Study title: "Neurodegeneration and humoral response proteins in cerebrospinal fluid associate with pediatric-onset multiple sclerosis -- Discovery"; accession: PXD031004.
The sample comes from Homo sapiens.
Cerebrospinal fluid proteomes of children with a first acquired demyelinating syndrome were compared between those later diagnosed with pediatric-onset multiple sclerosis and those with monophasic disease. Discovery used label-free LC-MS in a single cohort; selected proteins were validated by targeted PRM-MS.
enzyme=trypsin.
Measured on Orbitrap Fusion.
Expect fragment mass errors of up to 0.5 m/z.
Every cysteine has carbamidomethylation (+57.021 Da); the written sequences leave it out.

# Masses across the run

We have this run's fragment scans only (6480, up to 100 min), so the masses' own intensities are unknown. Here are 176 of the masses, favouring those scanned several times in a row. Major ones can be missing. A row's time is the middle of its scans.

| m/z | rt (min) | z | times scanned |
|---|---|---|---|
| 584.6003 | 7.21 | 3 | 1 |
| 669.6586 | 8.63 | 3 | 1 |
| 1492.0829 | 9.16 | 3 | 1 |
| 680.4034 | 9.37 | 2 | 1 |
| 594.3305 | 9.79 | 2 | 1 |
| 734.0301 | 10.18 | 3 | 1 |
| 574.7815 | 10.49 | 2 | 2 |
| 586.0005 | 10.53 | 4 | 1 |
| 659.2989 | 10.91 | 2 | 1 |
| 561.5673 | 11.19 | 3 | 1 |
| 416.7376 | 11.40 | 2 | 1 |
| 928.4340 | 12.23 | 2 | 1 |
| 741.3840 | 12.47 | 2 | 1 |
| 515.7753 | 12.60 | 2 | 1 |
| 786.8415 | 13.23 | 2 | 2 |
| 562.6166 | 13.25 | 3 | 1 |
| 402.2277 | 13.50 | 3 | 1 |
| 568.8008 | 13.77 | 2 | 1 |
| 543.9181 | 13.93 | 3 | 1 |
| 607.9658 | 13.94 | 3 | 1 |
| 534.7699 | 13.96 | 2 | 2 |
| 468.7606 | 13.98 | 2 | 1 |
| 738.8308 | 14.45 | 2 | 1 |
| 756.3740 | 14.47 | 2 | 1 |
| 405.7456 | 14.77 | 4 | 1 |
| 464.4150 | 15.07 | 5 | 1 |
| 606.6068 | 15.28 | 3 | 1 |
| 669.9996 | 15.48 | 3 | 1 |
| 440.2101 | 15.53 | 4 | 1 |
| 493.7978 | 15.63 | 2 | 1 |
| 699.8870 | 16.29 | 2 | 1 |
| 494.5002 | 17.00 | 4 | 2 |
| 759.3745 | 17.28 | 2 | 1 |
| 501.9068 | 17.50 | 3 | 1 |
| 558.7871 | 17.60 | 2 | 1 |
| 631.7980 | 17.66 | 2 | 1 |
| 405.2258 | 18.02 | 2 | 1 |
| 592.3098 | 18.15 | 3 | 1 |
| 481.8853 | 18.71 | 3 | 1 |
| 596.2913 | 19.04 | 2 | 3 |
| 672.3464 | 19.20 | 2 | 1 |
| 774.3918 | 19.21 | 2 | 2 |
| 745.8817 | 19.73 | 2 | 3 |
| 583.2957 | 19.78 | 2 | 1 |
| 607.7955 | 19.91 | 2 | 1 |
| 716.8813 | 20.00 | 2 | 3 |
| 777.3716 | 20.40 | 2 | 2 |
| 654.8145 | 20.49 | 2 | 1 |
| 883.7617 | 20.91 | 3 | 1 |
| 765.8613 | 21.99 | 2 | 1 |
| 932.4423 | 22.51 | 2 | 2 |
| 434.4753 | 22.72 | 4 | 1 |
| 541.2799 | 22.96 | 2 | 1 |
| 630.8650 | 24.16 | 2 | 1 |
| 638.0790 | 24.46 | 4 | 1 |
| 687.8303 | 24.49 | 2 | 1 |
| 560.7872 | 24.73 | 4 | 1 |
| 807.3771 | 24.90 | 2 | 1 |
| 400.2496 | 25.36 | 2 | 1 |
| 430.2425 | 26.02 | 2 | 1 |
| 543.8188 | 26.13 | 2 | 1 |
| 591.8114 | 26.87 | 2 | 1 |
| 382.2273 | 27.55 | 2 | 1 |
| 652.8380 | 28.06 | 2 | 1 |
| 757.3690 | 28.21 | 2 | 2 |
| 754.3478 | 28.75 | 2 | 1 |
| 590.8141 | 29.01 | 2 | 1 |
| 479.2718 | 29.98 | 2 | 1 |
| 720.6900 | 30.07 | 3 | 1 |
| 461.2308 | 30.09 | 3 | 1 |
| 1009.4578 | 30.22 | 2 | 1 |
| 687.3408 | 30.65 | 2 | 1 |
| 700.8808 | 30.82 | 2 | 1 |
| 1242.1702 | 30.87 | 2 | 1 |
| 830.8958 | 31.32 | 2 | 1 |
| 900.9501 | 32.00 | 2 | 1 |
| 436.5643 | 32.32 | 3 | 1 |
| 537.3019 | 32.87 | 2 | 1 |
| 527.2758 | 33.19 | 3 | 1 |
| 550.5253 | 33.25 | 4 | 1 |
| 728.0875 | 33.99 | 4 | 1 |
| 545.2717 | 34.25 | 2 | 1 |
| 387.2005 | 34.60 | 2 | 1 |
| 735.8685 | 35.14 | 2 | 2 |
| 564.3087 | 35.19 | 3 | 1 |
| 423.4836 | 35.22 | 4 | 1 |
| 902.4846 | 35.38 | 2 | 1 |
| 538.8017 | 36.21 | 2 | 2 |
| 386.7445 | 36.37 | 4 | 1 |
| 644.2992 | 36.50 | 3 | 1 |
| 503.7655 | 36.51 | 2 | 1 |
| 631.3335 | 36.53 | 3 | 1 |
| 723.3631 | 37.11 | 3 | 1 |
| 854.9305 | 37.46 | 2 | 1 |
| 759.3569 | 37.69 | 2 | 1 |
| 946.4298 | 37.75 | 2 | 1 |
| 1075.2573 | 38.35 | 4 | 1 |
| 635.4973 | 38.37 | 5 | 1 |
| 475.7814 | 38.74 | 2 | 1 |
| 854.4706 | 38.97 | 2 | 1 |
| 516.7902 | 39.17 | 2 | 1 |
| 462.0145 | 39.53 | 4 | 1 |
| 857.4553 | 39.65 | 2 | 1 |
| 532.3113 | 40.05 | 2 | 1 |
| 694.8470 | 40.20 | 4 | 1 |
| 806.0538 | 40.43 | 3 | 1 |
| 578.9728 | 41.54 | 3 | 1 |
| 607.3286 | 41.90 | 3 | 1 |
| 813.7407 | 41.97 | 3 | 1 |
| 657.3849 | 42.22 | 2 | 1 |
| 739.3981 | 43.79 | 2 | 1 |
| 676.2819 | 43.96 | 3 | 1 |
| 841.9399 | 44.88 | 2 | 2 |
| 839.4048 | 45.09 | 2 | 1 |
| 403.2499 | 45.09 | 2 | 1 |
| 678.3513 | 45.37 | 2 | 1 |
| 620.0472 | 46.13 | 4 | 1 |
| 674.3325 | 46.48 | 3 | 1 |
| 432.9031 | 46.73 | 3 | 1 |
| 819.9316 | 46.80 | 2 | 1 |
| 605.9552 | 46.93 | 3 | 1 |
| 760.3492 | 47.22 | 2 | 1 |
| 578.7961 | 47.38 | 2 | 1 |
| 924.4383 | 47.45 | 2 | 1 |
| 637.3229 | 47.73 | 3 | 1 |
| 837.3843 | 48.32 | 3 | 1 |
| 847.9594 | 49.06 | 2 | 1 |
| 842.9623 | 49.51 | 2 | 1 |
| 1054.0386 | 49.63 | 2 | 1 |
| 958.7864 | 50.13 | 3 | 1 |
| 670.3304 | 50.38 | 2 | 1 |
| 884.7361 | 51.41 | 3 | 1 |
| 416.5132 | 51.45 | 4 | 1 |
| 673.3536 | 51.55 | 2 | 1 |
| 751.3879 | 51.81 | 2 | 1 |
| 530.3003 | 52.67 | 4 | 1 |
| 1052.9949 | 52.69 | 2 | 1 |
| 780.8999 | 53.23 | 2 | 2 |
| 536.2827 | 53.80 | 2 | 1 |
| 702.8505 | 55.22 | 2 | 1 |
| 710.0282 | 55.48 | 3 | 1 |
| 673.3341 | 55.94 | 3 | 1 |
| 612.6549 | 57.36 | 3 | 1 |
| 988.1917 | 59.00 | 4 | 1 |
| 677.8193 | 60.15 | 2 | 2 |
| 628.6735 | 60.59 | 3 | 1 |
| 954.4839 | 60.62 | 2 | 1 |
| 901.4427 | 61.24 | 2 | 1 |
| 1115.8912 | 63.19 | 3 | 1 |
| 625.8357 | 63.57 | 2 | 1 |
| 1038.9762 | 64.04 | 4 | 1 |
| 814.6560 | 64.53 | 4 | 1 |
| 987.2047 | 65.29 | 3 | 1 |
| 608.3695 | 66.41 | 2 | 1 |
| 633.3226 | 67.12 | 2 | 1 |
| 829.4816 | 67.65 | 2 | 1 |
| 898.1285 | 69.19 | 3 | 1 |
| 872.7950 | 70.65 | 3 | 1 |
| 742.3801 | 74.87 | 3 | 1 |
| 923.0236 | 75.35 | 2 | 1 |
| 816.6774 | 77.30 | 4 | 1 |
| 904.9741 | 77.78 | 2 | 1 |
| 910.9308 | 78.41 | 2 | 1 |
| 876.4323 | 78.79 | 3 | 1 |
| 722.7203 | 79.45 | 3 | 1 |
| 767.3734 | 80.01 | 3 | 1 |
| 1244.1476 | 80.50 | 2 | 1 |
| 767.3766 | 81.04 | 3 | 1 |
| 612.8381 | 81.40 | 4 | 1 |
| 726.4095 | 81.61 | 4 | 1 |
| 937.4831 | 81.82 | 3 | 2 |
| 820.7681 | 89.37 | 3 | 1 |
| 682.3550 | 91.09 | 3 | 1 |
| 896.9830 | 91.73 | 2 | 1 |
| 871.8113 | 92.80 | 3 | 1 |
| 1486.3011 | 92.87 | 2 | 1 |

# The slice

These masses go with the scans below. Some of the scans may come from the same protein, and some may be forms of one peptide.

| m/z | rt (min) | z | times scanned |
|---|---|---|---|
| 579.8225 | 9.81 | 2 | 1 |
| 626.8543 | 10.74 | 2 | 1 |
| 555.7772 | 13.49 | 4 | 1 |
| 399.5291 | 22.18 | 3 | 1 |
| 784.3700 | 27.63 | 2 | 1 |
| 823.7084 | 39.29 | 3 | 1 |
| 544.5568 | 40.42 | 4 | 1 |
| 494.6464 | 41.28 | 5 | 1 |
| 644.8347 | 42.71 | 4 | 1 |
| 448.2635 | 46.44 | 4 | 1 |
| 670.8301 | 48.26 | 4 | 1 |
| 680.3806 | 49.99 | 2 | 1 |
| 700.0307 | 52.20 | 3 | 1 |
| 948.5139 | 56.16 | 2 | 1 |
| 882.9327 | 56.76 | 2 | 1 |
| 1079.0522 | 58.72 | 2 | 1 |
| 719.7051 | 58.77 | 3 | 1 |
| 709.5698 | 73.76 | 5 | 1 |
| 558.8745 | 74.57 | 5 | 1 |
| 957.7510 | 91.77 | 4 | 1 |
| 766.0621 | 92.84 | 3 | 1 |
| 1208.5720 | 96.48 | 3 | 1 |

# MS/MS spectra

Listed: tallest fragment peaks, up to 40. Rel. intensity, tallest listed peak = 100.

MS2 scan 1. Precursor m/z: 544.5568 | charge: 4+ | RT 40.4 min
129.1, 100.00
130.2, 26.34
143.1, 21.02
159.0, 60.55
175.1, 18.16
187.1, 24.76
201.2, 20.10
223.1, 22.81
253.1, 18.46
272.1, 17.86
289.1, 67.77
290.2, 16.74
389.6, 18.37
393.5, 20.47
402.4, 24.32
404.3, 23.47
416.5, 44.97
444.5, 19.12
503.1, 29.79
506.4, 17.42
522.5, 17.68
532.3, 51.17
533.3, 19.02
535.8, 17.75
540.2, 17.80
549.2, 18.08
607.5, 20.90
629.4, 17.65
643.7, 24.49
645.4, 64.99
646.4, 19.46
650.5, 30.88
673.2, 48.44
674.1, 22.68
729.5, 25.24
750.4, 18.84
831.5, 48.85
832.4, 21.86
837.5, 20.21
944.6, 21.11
Matched peaks:
289.1: y2
645.4: y5
159.0: immonium W
532.3: y4
831.5: y6 or b7
673.2: y11²⁺ or b12²⁺
416.5: b7²⁺ or y6²⁺
650.5: y16³⁺
729.5: y12²⁺
404.3: y3
944.6: y7
607.5: b11-H2O²⁺
646.4: y5 13C
533.3: y4 13C
175.1: y1
272.1: y2-NH3
540.2: precursor-H2O⁴⁺
522.5: y8²⁺
629.4: y10²⁺
Best candidate: VKHDHTLSLTVLWLKDNR
Probability correct: 0.99
Next best: none
From: Neuronal cell adhesion molecule (NRCAM, Q92823)

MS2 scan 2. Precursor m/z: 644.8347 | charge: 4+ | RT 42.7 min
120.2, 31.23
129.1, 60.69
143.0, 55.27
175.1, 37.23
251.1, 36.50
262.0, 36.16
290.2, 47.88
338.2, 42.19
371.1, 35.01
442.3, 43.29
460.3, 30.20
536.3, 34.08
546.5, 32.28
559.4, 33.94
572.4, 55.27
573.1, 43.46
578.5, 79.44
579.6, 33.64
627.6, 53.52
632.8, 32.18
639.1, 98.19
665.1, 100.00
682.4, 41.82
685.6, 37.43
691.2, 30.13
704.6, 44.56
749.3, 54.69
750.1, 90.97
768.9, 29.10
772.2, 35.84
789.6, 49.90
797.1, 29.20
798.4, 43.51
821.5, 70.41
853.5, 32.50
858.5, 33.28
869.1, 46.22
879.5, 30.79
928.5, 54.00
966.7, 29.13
Matched peaks:
665.1: y5
749.3: b14²⁺
290.2: y2
704.6: y12²⁺
685.6: b13²⁺
175.1: y1
251.1: b2
536.3: y4
879.5: y7
797.1: b15-H2O²⁺
966.7: y8
Best candidate: LHVSHKVPGDVSLQLSTLEMDDR
Probability correct: 0.99
Next best: none
From: V-set and immunoglobulin domain-containing protein 4 (VSIG4, Q9Y279)

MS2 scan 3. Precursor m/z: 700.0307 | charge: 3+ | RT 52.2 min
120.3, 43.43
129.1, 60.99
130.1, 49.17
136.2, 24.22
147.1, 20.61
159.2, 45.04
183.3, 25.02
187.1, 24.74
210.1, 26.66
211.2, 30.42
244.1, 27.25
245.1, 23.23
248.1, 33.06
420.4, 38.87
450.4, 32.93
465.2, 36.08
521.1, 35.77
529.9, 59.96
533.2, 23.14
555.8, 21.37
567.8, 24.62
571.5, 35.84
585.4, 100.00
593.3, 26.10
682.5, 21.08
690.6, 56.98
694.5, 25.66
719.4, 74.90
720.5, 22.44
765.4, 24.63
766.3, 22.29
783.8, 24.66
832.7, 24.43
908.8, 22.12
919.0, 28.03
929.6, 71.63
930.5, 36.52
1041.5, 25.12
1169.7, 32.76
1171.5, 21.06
Matched peaks:
585.4: b9²⁺
719.4: y6
929.6: y8
129.1: y1-H2O
690.6: b11²⁺
159.2: immonium W
120.3: immonium F
420.4: y4
930.5: y8 13C
465.2: y8²⁺
521.1: b8²⁺
248.1: y2
1169.7: b9
919.0: y15²⁺
244.1: b2-H2O
1041.5: b8
783.8: b12²⁺
832.7: y7
533.2: y5
720.5: y6 13C
1171.5: y11
147.1: y1
Best candidate: FNHRWWGGQPLWITATK
Probability correct: 0.99
Next best: none
From: Autotaxin (ENPP2, Q13822)

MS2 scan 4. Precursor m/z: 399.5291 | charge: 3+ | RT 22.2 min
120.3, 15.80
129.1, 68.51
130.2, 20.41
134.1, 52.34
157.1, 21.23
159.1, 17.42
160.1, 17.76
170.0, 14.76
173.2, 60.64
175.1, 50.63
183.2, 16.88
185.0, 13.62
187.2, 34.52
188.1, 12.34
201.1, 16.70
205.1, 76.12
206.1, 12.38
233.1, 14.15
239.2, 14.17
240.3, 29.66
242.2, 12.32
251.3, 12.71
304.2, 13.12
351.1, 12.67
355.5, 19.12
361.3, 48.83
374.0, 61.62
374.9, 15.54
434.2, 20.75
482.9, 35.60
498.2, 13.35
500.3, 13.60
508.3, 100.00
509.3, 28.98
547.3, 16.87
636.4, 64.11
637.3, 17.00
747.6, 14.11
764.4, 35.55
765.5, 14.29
Matched peaks:
508.3: y4
205.1: a2
636.4: y5
175.1: y1
361.3: y3-H2O
482.9: y8²⁺
764.4: y6
509.3: y4 13C
157.1: y1-H2O
637.3: y5 13C
120.3: immonium F
765.5: y6 13C
233.1: b2
Best candidate: MTISQQEFGR
Probability correct: 0.95
Next best: none
From: 26S proteasome non-ATPase regulatory subunit 4 (PSMD4, P55036)

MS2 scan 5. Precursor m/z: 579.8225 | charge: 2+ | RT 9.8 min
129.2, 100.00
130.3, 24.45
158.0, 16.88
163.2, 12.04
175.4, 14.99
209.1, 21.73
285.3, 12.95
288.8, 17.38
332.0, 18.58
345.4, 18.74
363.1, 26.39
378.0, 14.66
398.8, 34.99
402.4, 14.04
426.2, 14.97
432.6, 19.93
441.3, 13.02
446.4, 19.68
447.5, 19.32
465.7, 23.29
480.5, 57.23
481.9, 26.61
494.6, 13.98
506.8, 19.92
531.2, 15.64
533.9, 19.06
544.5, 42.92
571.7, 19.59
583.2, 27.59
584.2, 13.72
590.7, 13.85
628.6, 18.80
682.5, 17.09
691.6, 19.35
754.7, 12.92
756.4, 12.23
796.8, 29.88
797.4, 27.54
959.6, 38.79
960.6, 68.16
Matched peaks:
480.5: y8²⁺
544.5: y9²⁺
959.6: y8
398.8: y7²⁺
583.2: y5
363.1: b3
446.4: y4
345.4: b3-H2O
288.8: b5²⁺
682.5: y6
175.4: y1
584.2: y5 13C
Best candidate: AKYNVHATVR
Probability correct: 0.99
Next best: none
From: Neurocan core protein (NCAN, O14594)

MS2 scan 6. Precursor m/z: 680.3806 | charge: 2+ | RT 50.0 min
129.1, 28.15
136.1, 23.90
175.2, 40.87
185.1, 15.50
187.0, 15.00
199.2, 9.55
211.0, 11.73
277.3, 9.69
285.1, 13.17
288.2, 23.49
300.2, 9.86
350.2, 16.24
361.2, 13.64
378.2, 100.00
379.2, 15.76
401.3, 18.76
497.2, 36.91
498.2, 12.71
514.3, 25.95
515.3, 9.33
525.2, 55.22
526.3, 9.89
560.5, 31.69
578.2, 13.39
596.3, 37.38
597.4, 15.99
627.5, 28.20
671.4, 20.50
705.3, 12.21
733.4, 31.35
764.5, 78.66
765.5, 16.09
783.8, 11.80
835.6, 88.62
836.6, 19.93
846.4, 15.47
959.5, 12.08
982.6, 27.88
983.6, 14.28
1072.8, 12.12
Matched peaks:
175.2: y1
514.3: b5
288.2: b3
671.4: precursor-H2O²⁺
401.3: b4
846.4: y7
187.0: b2
1072.8: y9
959.5: y8
783.8: b7
515.3: b5 13C
Best candidate: EGTIIRLSDVTR
Probability correct: 0.90
Next best: none
From: RNA-binding protein 33 (RBM33, Q96EV2)

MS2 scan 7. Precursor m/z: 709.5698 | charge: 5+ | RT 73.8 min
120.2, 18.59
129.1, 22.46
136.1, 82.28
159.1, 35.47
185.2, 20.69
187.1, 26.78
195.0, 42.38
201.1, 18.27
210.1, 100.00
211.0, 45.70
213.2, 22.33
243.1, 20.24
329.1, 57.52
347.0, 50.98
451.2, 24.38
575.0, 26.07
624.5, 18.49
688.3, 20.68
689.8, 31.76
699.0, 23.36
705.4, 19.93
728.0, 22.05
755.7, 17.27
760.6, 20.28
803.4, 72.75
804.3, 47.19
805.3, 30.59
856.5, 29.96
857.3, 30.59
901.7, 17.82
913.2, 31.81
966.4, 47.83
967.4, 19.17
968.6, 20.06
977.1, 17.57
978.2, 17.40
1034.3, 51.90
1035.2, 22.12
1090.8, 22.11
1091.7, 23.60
Matched peaks:
136.1: immonium Y
803.4: b7
966.4: b18²⁺
804.3: b7 13C
159.1: y3²⁺
129.1: y1-H2O or b2²⁺
243.1: b4²⁺ or y2-NH3
120.2: immonium F
Best candidate: QQARM[Oxidation]TASAASELILSKEQLYEM[Oxidation]FQNILGIK
Probability correct: 0.50
Next best: none
From: Calcium-dependent secretion activator 1 (CADPS, Q9ULU8), if the peptide is right

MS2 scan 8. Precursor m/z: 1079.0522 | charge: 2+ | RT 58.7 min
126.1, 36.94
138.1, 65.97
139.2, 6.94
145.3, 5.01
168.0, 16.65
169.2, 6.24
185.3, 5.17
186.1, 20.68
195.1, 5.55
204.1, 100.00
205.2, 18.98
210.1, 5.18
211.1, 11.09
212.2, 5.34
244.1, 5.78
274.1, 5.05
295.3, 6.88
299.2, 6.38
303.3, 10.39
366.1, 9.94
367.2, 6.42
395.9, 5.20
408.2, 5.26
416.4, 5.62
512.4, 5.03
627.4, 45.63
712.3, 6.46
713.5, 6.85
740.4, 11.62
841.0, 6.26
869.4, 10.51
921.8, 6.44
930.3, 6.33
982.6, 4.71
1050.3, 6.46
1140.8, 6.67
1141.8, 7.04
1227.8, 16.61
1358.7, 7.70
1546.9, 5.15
Matched peaks:
627.4: y6
168.0: b2-NH3
1227.8: y12
740.4: y7
869.4: y8
303.3: y3
1358.7: y13
1140.8: y11
712.3: b7
299.2: b3
930.3: b9
416.4: y4
185.3: b2
1546.9: y15
512.4: y5-H2O
982.6: y9
Best candidate: ALNPSQTSMSGTLELPNIGAR
Probability correct: 0.99
Next best: none
From: Sialic acid-binding Ig-like lectin 14 (SIGLEC14, Q08ET2)

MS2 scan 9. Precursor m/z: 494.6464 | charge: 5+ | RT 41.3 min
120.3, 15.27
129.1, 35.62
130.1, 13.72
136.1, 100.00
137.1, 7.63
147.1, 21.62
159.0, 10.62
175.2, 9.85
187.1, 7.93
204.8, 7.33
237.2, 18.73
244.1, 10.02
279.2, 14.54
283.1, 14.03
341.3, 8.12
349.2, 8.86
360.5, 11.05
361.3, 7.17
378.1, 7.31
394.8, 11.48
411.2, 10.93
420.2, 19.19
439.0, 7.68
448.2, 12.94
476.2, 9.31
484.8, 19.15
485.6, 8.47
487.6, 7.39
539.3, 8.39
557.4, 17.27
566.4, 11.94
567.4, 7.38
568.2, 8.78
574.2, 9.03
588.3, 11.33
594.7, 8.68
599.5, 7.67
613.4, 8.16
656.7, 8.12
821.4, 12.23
Matched peaks:
136.1: immonium Y
420.2: y4 or b4
484.8: y8²⁺
557.4: y5
120.3: immonium F
279.2: y5²⁺
821.4: y7
566.4: y9²⁺
588.3: b11²⁺
411.2: y7²⁺
244.1: y2-H2O
175.2: y1
349.2: y3
539.3: y5-H2O
341.3: b6²⁺
Best candidate: SGKFTCKVPGLYYFTYHASSR
Probability correct: 0.99
Next best: none
From: Complement C1q subcomponent subunit B (C1QB, P02746)

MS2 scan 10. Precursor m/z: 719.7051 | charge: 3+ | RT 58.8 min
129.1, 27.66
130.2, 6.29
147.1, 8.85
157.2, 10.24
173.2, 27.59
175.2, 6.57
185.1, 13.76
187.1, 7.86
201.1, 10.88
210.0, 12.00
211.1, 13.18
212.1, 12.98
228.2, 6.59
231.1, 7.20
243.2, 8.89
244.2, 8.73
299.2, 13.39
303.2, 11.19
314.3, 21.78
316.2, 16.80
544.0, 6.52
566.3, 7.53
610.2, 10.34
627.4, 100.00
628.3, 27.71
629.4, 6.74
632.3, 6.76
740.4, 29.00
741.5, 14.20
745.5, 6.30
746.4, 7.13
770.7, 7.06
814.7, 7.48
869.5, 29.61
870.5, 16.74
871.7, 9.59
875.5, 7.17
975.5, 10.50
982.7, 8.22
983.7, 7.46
The same neutral mass as scan 8, at another charge and at about the same time. The peaks in common include that scan's b2, b3, y3, y6, y7, y8 and y9.
Matched peaks:
627.4: y6
869.5: y8
740.4: y7
628.3: y6 13C
314.3: y6²⁺
870.5: y8 13C
741.5: y7 13C
185.1: b2
299.2: b3
303.2: y3
157.2: a2 or y1-H2O
982.7: y9
814.7: b16²⁺
228.2: y2-H2O
175.2: y1
Best candidate: ALNPSQTSMSGTLELPNIGAR
Probability correct: 0.90
Next best: none
From: Sialic acid-binding Ig-like lectin 14 (SIGLEC14, Q08ET2)

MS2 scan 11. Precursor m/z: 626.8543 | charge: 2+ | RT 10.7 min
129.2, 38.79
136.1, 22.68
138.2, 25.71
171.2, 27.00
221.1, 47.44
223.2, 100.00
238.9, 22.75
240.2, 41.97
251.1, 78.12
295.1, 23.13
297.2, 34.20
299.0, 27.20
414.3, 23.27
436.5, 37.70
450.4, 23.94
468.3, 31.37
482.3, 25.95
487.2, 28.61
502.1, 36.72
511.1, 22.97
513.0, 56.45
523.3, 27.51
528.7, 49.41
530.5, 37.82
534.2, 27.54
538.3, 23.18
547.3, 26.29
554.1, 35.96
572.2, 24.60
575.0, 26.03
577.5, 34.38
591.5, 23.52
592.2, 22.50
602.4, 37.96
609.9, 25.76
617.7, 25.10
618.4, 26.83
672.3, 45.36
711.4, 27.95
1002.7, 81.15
Matched peaks:
223.2: a2
1002.7: y10
251.1: b2
672.3: y6
502.1: y4 or y10²⁺
617.7: precursor-H2O²⁺
Best candidate: HLSAGDVAVQKK
Probability correct: 0.90
Next best: none
From: Polypeptide N-acetylgalactosaminyltransferase 10 (GALNT10, Q86SR1)

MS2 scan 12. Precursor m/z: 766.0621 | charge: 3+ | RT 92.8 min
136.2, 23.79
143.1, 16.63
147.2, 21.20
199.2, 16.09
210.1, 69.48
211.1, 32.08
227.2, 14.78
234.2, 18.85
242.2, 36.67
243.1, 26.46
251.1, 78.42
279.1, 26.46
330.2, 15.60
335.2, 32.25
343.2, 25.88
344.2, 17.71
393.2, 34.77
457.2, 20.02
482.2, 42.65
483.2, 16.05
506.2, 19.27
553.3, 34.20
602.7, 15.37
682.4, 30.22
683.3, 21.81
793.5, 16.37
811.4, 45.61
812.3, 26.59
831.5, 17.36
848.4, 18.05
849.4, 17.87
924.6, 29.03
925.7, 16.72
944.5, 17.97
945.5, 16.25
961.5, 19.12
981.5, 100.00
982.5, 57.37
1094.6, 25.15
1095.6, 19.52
Matched peaks:
981.5: y9
251.1: a2
982.5: y9 13C
811.4: y7
482.2: y4
393.2: b3
553.3: y5
335.2: y3
682.4: y6
924.6: y8
812.3: y7 13C
279.1: b2
1094.6: y10
136.2: immonium Y
147.2: y1
1095.6: y10 13C
506.2: b4
961.5: b8
234.2: y2
848.4: b7
944.5: b8-NH3
925.7: y8 13C
793.5: y7-H2O
483.2: y4 13C
Best candidate: DYNLNDILLQLGIEEAFTSK
Probability correct: 0.99
Next best: none
From: Alpha-1-antichymotrypsin (SERPINA3, P01011)

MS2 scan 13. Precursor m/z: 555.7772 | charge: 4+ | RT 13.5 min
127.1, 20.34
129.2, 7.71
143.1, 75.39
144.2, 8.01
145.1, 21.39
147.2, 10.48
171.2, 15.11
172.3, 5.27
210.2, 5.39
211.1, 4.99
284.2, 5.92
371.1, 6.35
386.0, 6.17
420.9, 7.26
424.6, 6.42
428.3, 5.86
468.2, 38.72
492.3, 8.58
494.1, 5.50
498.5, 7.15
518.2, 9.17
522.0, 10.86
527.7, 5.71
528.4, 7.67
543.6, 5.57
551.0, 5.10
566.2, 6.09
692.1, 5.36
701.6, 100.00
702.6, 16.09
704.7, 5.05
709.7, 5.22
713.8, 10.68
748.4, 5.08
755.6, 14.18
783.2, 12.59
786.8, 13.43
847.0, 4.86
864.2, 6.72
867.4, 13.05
Matched peaks:
143.1: a2
171.2: b2
713.8: y14²⁺
147.2: y1
129.2: y1-H2O
864.2: b19²⁺
210.2: b3-H2O
Best candidate: GLGGGLLNLNDASSSGPTDLSM[Oxidation]K
Probability correct: 0.60
Next best: none
From: Nucleolar protein 4 (NOL4, O94818), if the peptide is right

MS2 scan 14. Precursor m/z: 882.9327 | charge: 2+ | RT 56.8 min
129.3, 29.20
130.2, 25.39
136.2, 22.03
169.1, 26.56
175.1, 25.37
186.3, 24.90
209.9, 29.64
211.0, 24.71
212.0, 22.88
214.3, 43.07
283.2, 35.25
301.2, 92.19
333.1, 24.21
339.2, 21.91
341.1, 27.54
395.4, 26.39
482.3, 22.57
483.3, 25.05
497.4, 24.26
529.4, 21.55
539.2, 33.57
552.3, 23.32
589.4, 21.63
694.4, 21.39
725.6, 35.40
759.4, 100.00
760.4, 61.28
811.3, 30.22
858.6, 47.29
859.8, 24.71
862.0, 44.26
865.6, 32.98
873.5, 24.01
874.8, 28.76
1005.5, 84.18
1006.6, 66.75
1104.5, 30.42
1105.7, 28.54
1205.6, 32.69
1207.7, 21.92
Matched peaks:
759.4: y7
301.2: b3
1005.5: y9
858.6: y8
214.3: b2
283.2: b3-H2O
539.2: y5
1205.6: y11
1104.5: y10
395.4: y3
186.3: a2
859.8: y8 13C
482.3: y4
136.2: immonium Y
Best candidate: VNSMQTVFVGYGSTFK
Probability correct: 0.99
Next best: none
From: Autotaxin (ENPP2, Q13822)

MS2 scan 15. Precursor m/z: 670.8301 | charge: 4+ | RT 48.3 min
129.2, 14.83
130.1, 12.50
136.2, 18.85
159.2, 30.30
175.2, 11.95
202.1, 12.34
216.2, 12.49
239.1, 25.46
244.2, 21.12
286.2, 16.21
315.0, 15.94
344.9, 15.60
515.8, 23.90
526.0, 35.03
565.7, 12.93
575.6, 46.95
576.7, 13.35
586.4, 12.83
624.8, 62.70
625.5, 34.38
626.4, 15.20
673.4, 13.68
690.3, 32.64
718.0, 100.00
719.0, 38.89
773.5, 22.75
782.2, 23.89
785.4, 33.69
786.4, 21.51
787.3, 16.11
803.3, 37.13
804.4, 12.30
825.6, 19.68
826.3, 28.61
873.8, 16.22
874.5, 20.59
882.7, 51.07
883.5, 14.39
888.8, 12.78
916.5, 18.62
Matched peaks:
718.0: y13²⁺
882.7: b16²⁺
625.5: y11²⁺
159.2: immonium W
826.3: y15²⁺
515.8: b9²⁺
782.2: y14²⁺
773.5: y14-H2O²⁺
916.5: y8
286.2: y2-NH3
315.0: b3
344.9: y6²⁺
175.2: y1
Best candidate: ISNRPAFM[Oxidation]PSEGKM[Oxidation]VSDIAGAWQR
Probability correct: 0.90
Next best: none
From: Alpha-actinin-2 (ACTN2, P35609)

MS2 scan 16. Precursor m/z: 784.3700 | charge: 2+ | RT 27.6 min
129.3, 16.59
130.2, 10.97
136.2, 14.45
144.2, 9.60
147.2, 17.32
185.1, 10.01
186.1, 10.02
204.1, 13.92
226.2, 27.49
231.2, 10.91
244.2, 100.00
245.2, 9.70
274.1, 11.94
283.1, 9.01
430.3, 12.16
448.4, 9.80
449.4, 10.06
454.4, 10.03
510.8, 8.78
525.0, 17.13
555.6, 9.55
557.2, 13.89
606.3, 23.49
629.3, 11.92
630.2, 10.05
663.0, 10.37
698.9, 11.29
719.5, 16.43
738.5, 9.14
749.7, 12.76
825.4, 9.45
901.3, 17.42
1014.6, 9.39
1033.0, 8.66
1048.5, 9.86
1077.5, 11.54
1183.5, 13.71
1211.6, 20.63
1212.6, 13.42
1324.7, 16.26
Matched peaks:
244.2: y2
226.2: y2-H2O
606.3: b9²⁺
1211.6: b9
901.3: b7
147.2: y1
525.0: b8²⁺
129.3: y1-H2O
1324.7: b10
557.2: a4
1183.5: a9
1212.6: b9 13C
430.3: b3-H2O
629.3: y10²⁺
663.0: b10²⁺
1048.5: b8
448.4: b3
283.1: a2
Best candidate: YFHHNSDFYIPK
Probability correct: 0.99
Next best: none
From: Low affinity immunoglobulin gamma Fc region receptor III-A (FCGR3A, P08637)

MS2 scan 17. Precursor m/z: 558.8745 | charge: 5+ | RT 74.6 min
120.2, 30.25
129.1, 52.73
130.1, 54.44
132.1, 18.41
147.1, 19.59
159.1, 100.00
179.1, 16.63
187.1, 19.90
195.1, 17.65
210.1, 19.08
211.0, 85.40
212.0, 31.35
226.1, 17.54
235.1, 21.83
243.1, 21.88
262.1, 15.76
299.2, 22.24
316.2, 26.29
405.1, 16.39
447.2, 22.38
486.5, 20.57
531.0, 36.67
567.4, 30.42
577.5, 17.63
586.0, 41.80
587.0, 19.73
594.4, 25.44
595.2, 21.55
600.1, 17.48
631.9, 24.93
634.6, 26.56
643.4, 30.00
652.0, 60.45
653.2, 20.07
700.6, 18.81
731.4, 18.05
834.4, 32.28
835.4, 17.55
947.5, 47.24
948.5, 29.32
Matched peaks:
159.1: immonium W
652.0: y11²⁺
130.1: y1-NH3
129.1: y1-H2O
947.5: b9
531.0: y9²⁺
834.4: b8
567.4: b10²⁺
120.2: immonium F
948.5: b9 13C
594.4: y5
631.9: b11²⁺
447.2: y4
235.1: b2
147.1: y1
731.4: y6
835.4: b8 13C
262.1: y2
Best candidate: SM[Oxidation]GGKEDLIWELLNQAQ[Deamidated]EHFGKDK
Probability correct: 0.60
Next best: SM[Oxidation]GGKEDLIWELLNQ[Deamidated]AQEHFGKDK, 0.20; SM[Oxidation]GGKEDLIWELLN[Deamidated]QAQEHFGKDK, 0.10
From: Serotransferrin (TF, P02787)

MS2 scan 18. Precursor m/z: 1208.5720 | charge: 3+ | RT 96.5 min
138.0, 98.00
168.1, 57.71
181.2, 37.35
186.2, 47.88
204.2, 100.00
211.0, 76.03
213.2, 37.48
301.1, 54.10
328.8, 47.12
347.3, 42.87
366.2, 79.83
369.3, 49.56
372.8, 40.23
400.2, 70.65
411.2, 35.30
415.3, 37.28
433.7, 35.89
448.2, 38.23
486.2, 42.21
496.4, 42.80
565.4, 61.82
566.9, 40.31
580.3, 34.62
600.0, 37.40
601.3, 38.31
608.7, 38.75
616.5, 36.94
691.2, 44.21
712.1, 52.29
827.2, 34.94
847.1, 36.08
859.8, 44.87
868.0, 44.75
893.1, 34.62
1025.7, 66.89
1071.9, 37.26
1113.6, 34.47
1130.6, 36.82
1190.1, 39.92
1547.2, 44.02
Matched peaks:
400.2: b3
301.1: b5²⁺ or y6²⁺
712.1: y20³⁺
566.9: b10²⁺
601.3: b5
415.3: b7²⁺
1130.6: y11
Best candidate: RNENSEVDTSAGSGSAPSVLHQRNGQTEDVATGPR
Probability correct: 0.60
Next best: none
From: Biorientation of chromosomes in cell division protein 1-like 1 (BOD1L1, Q8NFC6), if the peptide is right

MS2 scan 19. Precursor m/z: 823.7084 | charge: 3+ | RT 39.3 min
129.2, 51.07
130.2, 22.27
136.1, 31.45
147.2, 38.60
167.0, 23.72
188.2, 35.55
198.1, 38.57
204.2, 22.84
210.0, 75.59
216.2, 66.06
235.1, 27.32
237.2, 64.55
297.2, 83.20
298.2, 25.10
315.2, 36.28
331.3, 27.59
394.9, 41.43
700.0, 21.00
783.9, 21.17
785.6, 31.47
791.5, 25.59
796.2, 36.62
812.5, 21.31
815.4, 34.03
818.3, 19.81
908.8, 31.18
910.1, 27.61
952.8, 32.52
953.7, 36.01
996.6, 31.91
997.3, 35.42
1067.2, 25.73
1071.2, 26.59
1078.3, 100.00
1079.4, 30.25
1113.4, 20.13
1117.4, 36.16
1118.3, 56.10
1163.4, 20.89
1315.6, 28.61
Matched peaks:
1078.3: y18²⁺
297.2: b3-H2O
216.2: b2
129.2: y1-H2O
147.2: y1
315.2: b3
188.2: a2
952.8: y16²⁺
996.6: y17²⁺
136.1: immonium Y
1315.6: y10
Best candidate: NTVYSSSGVCVLYECKDQTMK
Probability correct: 0.90
Next best: none
From: Protein kinase C-binding protein NELL2 (NELL2, Q99435)

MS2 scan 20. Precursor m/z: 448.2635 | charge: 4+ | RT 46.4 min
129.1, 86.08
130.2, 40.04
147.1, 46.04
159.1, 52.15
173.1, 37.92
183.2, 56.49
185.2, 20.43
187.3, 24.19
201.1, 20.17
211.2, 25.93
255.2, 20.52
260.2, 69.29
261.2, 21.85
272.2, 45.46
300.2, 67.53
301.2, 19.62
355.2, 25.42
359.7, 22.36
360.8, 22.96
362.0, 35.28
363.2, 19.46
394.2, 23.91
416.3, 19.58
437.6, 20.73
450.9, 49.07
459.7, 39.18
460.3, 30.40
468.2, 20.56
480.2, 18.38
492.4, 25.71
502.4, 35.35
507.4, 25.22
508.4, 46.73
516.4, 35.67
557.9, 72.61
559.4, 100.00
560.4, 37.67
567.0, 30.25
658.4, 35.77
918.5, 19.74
Against scan 1, this peptide measures about 385.17 Da lighter. Shifted by that mass: that scan's y4 to 147.1 (y1 here), y5 to 260.2 (y2 here), y7 to 559.4 (y4 here).
Matched peaks:
559.4: y4
129.1: y1-H2O
260.2: y2
183.2: b3²⁺
159.1: immonium W
450.9: b8-H2O²⁺
147.1: y1
459.7: b8²⁺
560.4: y4 13C
658.4: y5
516.4: b9²⁺
567.0: b10²⁺
211.2: b2-NH3
507.4: b9-H2O²⁺
359.7: b6²⁺
437.6: y11³⁺
918.5: b8
416.3: b7²⁺
480.2: b4 or y8²⁺
Best candidate: VKHDHTLSLTVLWLK
Probability correct: 0.99
Next best: none
From: Neuronal cell adhesion molecule (NRCAM, Q92823)

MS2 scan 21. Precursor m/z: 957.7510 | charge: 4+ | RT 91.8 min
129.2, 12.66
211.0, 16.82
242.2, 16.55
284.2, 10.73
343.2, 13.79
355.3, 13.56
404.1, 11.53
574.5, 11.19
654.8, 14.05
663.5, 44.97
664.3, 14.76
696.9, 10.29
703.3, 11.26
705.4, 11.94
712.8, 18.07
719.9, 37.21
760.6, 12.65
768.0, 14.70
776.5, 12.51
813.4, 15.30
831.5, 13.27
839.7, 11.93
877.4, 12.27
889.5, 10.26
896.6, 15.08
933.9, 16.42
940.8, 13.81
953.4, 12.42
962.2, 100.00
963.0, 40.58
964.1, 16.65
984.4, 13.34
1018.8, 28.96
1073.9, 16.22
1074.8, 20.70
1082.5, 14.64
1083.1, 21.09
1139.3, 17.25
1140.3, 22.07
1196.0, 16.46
Matched peaks:
962.2: y19²⁺
663.5: b11²⁺
719.9: b12²⁺
1018.8: y20²⁺ or b27³⁺
1139.3: y22²⁺
1196.0: y23²⁺
933.9: y18²⁺
1082.5: y21²⁺
776.5: b13²⁺
877.4: y17²⁺
404.1: y4
574.5: y6
889.5: y9
Best candidate: FSISRDYNLNDILLQLGIEEAFTSKADLSGITGAR
Probability correct: 0.90
Next best: none
From: Alpha-1-antichymotrypsin (SERPINA3, P01011)

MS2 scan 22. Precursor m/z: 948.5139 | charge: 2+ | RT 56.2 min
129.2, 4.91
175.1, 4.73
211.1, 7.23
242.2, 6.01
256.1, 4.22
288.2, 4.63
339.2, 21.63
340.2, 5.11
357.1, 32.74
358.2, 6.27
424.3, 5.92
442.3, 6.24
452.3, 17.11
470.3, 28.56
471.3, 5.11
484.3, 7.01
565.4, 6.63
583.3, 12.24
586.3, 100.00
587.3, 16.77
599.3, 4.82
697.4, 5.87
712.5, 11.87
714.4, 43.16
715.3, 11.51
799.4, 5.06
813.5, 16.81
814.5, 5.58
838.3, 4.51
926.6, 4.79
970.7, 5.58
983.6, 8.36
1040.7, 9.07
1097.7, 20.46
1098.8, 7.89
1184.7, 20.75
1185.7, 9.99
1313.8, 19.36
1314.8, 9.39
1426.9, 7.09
Matched peaks:
586.3: b6
714.4: b7
357.1: y3
339.2: y3-H2O
1097.7: b10
587.3: b6 13C
715.3: b7 13C
1098.8: b10 13C
358.2: y3 13C
242.2: y2-H2O
697.4: b7-NH3
799.4: y7
129.2: y1-H2O
599.3: y5
Best candidate: DTLGQAQQRVAELEPLK
Probability correct: 0.85
Next best: none
From: Calcium-binding and coiled-coil domain-containing protein 1 (CALCOCO1, Q9P1Z2)

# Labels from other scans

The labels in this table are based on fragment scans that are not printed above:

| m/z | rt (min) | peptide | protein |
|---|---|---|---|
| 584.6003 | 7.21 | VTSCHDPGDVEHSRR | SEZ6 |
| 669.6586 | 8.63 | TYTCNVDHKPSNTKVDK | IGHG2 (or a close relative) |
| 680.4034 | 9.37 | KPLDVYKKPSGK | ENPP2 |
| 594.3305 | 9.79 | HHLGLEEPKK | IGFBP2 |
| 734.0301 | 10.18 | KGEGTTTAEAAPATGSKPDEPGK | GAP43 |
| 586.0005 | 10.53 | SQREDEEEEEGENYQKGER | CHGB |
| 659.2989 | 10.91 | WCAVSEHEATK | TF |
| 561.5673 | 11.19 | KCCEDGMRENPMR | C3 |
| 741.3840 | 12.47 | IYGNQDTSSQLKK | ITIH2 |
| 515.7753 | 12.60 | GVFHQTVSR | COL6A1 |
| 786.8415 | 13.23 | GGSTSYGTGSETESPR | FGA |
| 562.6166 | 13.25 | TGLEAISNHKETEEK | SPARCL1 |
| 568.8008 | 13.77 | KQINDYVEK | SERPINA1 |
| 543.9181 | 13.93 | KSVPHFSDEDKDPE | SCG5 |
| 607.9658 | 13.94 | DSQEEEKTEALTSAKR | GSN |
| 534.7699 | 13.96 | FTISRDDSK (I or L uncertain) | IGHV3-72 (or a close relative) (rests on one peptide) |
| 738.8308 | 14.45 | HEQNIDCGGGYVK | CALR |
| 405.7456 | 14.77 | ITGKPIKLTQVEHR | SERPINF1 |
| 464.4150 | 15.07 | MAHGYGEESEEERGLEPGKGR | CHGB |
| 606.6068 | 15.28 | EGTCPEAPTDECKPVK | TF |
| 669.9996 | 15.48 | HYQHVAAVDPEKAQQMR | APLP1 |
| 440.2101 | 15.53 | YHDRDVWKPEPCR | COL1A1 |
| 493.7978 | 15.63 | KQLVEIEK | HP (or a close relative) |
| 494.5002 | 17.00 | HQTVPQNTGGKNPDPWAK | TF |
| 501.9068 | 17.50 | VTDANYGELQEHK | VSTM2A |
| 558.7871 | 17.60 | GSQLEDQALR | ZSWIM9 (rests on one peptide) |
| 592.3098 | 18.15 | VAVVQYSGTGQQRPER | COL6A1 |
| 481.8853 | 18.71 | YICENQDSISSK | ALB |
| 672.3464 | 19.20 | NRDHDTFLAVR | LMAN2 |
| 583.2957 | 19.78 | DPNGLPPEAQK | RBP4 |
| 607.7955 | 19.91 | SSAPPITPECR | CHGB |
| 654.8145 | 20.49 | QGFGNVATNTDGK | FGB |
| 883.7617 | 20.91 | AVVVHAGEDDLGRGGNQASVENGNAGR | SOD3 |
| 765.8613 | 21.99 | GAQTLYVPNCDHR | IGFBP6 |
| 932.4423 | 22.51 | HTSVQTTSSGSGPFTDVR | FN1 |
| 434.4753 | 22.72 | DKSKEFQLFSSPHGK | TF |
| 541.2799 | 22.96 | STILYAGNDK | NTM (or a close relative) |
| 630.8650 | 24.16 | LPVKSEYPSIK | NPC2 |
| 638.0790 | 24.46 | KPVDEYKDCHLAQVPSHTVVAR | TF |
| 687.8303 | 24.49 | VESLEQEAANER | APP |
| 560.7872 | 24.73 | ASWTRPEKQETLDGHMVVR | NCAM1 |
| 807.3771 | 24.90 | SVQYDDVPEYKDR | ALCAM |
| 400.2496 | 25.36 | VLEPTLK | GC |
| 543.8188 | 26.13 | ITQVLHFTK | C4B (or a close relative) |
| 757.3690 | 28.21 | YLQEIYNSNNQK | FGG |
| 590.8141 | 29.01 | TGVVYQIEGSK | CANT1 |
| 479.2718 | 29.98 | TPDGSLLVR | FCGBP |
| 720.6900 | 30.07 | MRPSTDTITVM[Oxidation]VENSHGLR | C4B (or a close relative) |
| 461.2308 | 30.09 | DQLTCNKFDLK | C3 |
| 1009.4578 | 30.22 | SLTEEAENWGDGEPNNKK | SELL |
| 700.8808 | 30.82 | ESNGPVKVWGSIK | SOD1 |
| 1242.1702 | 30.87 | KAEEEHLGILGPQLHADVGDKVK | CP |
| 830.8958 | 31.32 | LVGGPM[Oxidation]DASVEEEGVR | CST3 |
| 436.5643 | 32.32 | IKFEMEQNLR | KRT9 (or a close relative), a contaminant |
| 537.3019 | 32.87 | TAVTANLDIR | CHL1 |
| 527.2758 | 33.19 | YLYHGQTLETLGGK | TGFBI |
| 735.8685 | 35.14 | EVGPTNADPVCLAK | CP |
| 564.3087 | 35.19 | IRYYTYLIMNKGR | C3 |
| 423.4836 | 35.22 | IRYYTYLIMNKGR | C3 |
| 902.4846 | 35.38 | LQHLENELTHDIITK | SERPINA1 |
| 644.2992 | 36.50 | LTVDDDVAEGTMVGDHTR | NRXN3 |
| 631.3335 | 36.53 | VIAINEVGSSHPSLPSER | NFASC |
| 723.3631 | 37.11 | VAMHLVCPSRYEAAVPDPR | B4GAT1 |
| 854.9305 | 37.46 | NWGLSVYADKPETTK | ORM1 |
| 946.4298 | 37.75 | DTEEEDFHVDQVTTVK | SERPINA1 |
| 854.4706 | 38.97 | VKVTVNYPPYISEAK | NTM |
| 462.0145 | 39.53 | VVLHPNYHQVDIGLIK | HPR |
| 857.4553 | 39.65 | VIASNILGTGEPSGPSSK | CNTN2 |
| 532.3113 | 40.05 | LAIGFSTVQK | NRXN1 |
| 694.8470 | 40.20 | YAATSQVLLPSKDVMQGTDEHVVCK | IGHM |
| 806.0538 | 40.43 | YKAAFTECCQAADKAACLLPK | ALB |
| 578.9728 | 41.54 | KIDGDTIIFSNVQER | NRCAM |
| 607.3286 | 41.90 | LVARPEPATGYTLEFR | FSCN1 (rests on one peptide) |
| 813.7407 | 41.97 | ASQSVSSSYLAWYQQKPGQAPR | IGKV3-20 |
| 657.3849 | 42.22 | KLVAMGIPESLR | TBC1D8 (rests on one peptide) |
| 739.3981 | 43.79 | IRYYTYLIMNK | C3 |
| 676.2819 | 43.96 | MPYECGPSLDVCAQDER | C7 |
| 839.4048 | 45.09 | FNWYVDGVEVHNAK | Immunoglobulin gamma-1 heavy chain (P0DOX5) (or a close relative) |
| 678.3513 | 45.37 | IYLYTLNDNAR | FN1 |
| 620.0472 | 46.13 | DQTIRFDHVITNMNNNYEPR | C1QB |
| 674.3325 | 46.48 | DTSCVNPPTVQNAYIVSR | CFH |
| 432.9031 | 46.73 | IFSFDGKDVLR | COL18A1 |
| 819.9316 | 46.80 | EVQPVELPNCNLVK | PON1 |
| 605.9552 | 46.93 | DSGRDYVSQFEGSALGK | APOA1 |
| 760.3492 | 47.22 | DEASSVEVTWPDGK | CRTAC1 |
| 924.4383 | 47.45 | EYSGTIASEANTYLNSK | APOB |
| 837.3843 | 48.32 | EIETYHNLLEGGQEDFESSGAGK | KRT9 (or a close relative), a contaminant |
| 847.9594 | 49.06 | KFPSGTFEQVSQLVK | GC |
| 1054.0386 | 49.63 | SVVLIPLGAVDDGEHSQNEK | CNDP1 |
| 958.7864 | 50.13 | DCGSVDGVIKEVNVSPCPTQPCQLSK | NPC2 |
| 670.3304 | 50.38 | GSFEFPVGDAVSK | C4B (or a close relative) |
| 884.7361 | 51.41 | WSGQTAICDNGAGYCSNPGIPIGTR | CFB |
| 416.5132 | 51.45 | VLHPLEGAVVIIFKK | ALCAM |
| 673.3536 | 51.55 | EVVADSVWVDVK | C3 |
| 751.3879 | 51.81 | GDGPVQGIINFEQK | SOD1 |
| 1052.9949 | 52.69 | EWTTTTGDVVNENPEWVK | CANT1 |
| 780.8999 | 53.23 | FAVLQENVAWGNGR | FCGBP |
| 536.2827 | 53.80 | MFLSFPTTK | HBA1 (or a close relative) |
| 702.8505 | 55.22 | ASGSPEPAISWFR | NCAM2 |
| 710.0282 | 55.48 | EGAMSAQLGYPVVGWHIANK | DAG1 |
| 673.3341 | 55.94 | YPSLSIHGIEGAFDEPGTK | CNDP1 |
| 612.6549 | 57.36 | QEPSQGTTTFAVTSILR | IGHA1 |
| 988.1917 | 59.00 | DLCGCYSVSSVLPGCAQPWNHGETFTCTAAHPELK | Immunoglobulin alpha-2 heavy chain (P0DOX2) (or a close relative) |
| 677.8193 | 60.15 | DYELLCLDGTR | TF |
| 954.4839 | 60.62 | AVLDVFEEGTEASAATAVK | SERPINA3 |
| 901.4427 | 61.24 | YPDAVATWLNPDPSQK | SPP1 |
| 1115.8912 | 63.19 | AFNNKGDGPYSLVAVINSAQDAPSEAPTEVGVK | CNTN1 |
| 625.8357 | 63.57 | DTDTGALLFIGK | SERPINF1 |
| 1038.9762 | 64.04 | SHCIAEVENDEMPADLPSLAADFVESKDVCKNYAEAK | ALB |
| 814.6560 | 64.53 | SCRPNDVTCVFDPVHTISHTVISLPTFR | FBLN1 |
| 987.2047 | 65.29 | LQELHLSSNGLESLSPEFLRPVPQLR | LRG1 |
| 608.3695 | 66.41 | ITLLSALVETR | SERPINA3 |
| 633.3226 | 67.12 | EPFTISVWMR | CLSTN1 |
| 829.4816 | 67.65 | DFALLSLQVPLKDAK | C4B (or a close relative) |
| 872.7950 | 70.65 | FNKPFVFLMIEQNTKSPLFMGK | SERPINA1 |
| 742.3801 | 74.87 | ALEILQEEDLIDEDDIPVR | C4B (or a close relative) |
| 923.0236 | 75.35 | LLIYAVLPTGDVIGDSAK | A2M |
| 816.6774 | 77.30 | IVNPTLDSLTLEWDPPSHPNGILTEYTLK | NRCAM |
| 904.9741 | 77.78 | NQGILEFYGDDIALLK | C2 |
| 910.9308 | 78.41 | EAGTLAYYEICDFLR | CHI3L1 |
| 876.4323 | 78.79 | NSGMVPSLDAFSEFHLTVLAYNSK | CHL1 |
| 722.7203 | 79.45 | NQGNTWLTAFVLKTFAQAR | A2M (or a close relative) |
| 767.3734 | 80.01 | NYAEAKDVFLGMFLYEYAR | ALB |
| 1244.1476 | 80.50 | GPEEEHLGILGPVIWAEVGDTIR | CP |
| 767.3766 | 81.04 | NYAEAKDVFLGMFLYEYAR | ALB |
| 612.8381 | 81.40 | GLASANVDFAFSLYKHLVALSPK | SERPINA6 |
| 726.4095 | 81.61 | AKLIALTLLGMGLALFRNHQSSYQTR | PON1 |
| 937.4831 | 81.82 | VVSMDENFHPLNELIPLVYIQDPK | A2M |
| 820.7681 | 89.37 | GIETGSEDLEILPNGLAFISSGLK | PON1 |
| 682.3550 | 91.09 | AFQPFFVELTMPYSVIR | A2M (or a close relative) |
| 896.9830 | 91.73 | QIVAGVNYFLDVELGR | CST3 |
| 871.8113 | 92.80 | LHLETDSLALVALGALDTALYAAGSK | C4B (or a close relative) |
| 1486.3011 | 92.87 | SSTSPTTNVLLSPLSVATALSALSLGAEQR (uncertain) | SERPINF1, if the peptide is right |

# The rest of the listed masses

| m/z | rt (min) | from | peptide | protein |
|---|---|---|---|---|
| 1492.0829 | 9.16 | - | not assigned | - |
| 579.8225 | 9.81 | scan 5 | AKYNVHATVR | NCAN |
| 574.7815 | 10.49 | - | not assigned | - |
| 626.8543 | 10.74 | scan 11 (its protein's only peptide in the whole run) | HLSAGDVAVQKK | GALNT10 (rests on one peptide) |
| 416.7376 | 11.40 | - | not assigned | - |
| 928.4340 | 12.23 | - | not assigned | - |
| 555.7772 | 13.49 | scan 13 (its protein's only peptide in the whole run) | GLGGGLLNLNDASSSGPTDLSM[Oxidation]K (uncertain) | NOL4, if the peptide is right (rests on one peptide) |
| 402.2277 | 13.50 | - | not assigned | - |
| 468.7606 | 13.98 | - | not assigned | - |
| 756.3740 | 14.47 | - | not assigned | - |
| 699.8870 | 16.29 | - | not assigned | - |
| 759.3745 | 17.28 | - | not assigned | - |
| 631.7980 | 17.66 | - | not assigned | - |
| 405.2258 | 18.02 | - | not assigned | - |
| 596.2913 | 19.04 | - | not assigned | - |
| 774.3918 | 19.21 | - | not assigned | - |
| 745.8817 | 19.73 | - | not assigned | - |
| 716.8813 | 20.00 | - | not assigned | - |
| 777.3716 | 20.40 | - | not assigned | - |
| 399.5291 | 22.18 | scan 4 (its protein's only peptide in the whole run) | MTISQQEFGR | PSMD4 (rests on one peptide) |
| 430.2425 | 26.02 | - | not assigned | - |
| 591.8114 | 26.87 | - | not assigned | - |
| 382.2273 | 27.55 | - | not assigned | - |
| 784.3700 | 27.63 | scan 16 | YFHHNSDFYIPK | FCGR3A |
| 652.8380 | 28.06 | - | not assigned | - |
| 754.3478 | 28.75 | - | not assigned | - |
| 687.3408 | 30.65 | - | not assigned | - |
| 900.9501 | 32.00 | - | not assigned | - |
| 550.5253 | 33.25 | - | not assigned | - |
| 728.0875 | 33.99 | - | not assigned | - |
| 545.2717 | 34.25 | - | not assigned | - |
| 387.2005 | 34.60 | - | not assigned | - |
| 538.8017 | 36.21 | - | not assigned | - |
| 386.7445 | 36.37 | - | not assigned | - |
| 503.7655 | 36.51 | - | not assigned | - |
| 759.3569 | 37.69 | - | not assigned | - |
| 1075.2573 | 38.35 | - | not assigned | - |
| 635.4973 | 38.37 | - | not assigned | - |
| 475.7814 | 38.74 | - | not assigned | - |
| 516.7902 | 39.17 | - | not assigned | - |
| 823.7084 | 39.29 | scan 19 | NTVYSSSGVCVLYECKDQTMK | NELL2 |
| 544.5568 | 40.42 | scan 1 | VKHDHTLSLTVLWLKDNR | NRCAM |
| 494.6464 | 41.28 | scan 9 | SGKFTCKVPGLYYFTYHASSR | C1QB |
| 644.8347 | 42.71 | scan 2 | LHVSHKVPGDVSLQLSTLEMDDR | VSIG4 |
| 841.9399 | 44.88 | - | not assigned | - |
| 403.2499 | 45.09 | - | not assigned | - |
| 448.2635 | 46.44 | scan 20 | VKHDHTLSLTVLWLK | NRCAM |
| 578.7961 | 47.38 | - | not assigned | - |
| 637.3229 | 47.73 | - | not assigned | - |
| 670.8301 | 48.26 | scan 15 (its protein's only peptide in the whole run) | ISNRPAFM[Oxidation]PSEGKM[Oxidation]VSDIAGAWQR | ACTN2 (rests on one peptide) |
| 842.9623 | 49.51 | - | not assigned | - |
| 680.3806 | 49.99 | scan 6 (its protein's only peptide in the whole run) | EGTIIRLSDVTR | RBM33 (rests on one peptide) |
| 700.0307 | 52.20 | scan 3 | FNHRWWGGQPLWITATK | ENPP2 |
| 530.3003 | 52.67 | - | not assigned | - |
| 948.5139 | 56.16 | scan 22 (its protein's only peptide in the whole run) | DTLGQAQQRVAELEPLK | CALCOCO1 (rests on one peptide) |
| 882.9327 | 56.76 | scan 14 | VNSMQTVFVGYGSTFK | ENPP2 |
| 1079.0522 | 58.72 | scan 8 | ALNPSQTSMSGTLELPNIGAR | SIGLEC14 |
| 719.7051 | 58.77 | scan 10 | ALNPSQTSMSGTLELPNIGAR | SIGLEC14 |
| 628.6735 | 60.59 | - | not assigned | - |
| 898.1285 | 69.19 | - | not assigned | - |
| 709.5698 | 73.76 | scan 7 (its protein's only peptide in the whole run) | QQARM[Oxidation]TASAASELILSKEQLYEM[Oxidation]FQNILGIK (only a guess) | CADPS, if the peptide is right (rests on one peptide) |
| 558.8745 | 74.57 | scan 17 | SM[Oxidation]GGKEDLIWELLNQAQ[Deamidated]EHFGKDK (site uncertain) | TF |
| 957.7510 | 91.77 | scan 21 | FSISRDYNLNDILLQLGIEEAFTSKADLSGITGAR | SERPINA3 |
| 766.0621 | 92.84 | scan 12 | DYNLNDILLQLGIEEAFTSK | SERPINA3 |
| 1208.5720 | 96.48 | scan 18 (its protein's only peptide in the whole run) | RNENSEVDTSAGSGSAPSVLHQRNGQTEDVATGPR (uncertain) | BOD1L1, if the peptide is right (rests on one peptide) |

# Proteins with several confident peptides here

- Scans 1 and 20: 2 peptides of Neuronal cell adhesion molecule (NRCAM, Q92823). These scans cover residues 569-586 of its 1304 residues.
- Scans 3 and 14: 2 peptides of Autotaxin (ENPP2, Q13822). These scans cover residues 250-266 and 481-496 of its 863 residues.
- Scans 12 and 21: 2 peptides of Alpha-1-antichymotrypsin (SERPINA3, P01011). These scans cover residues 316-350 of its 423 residues.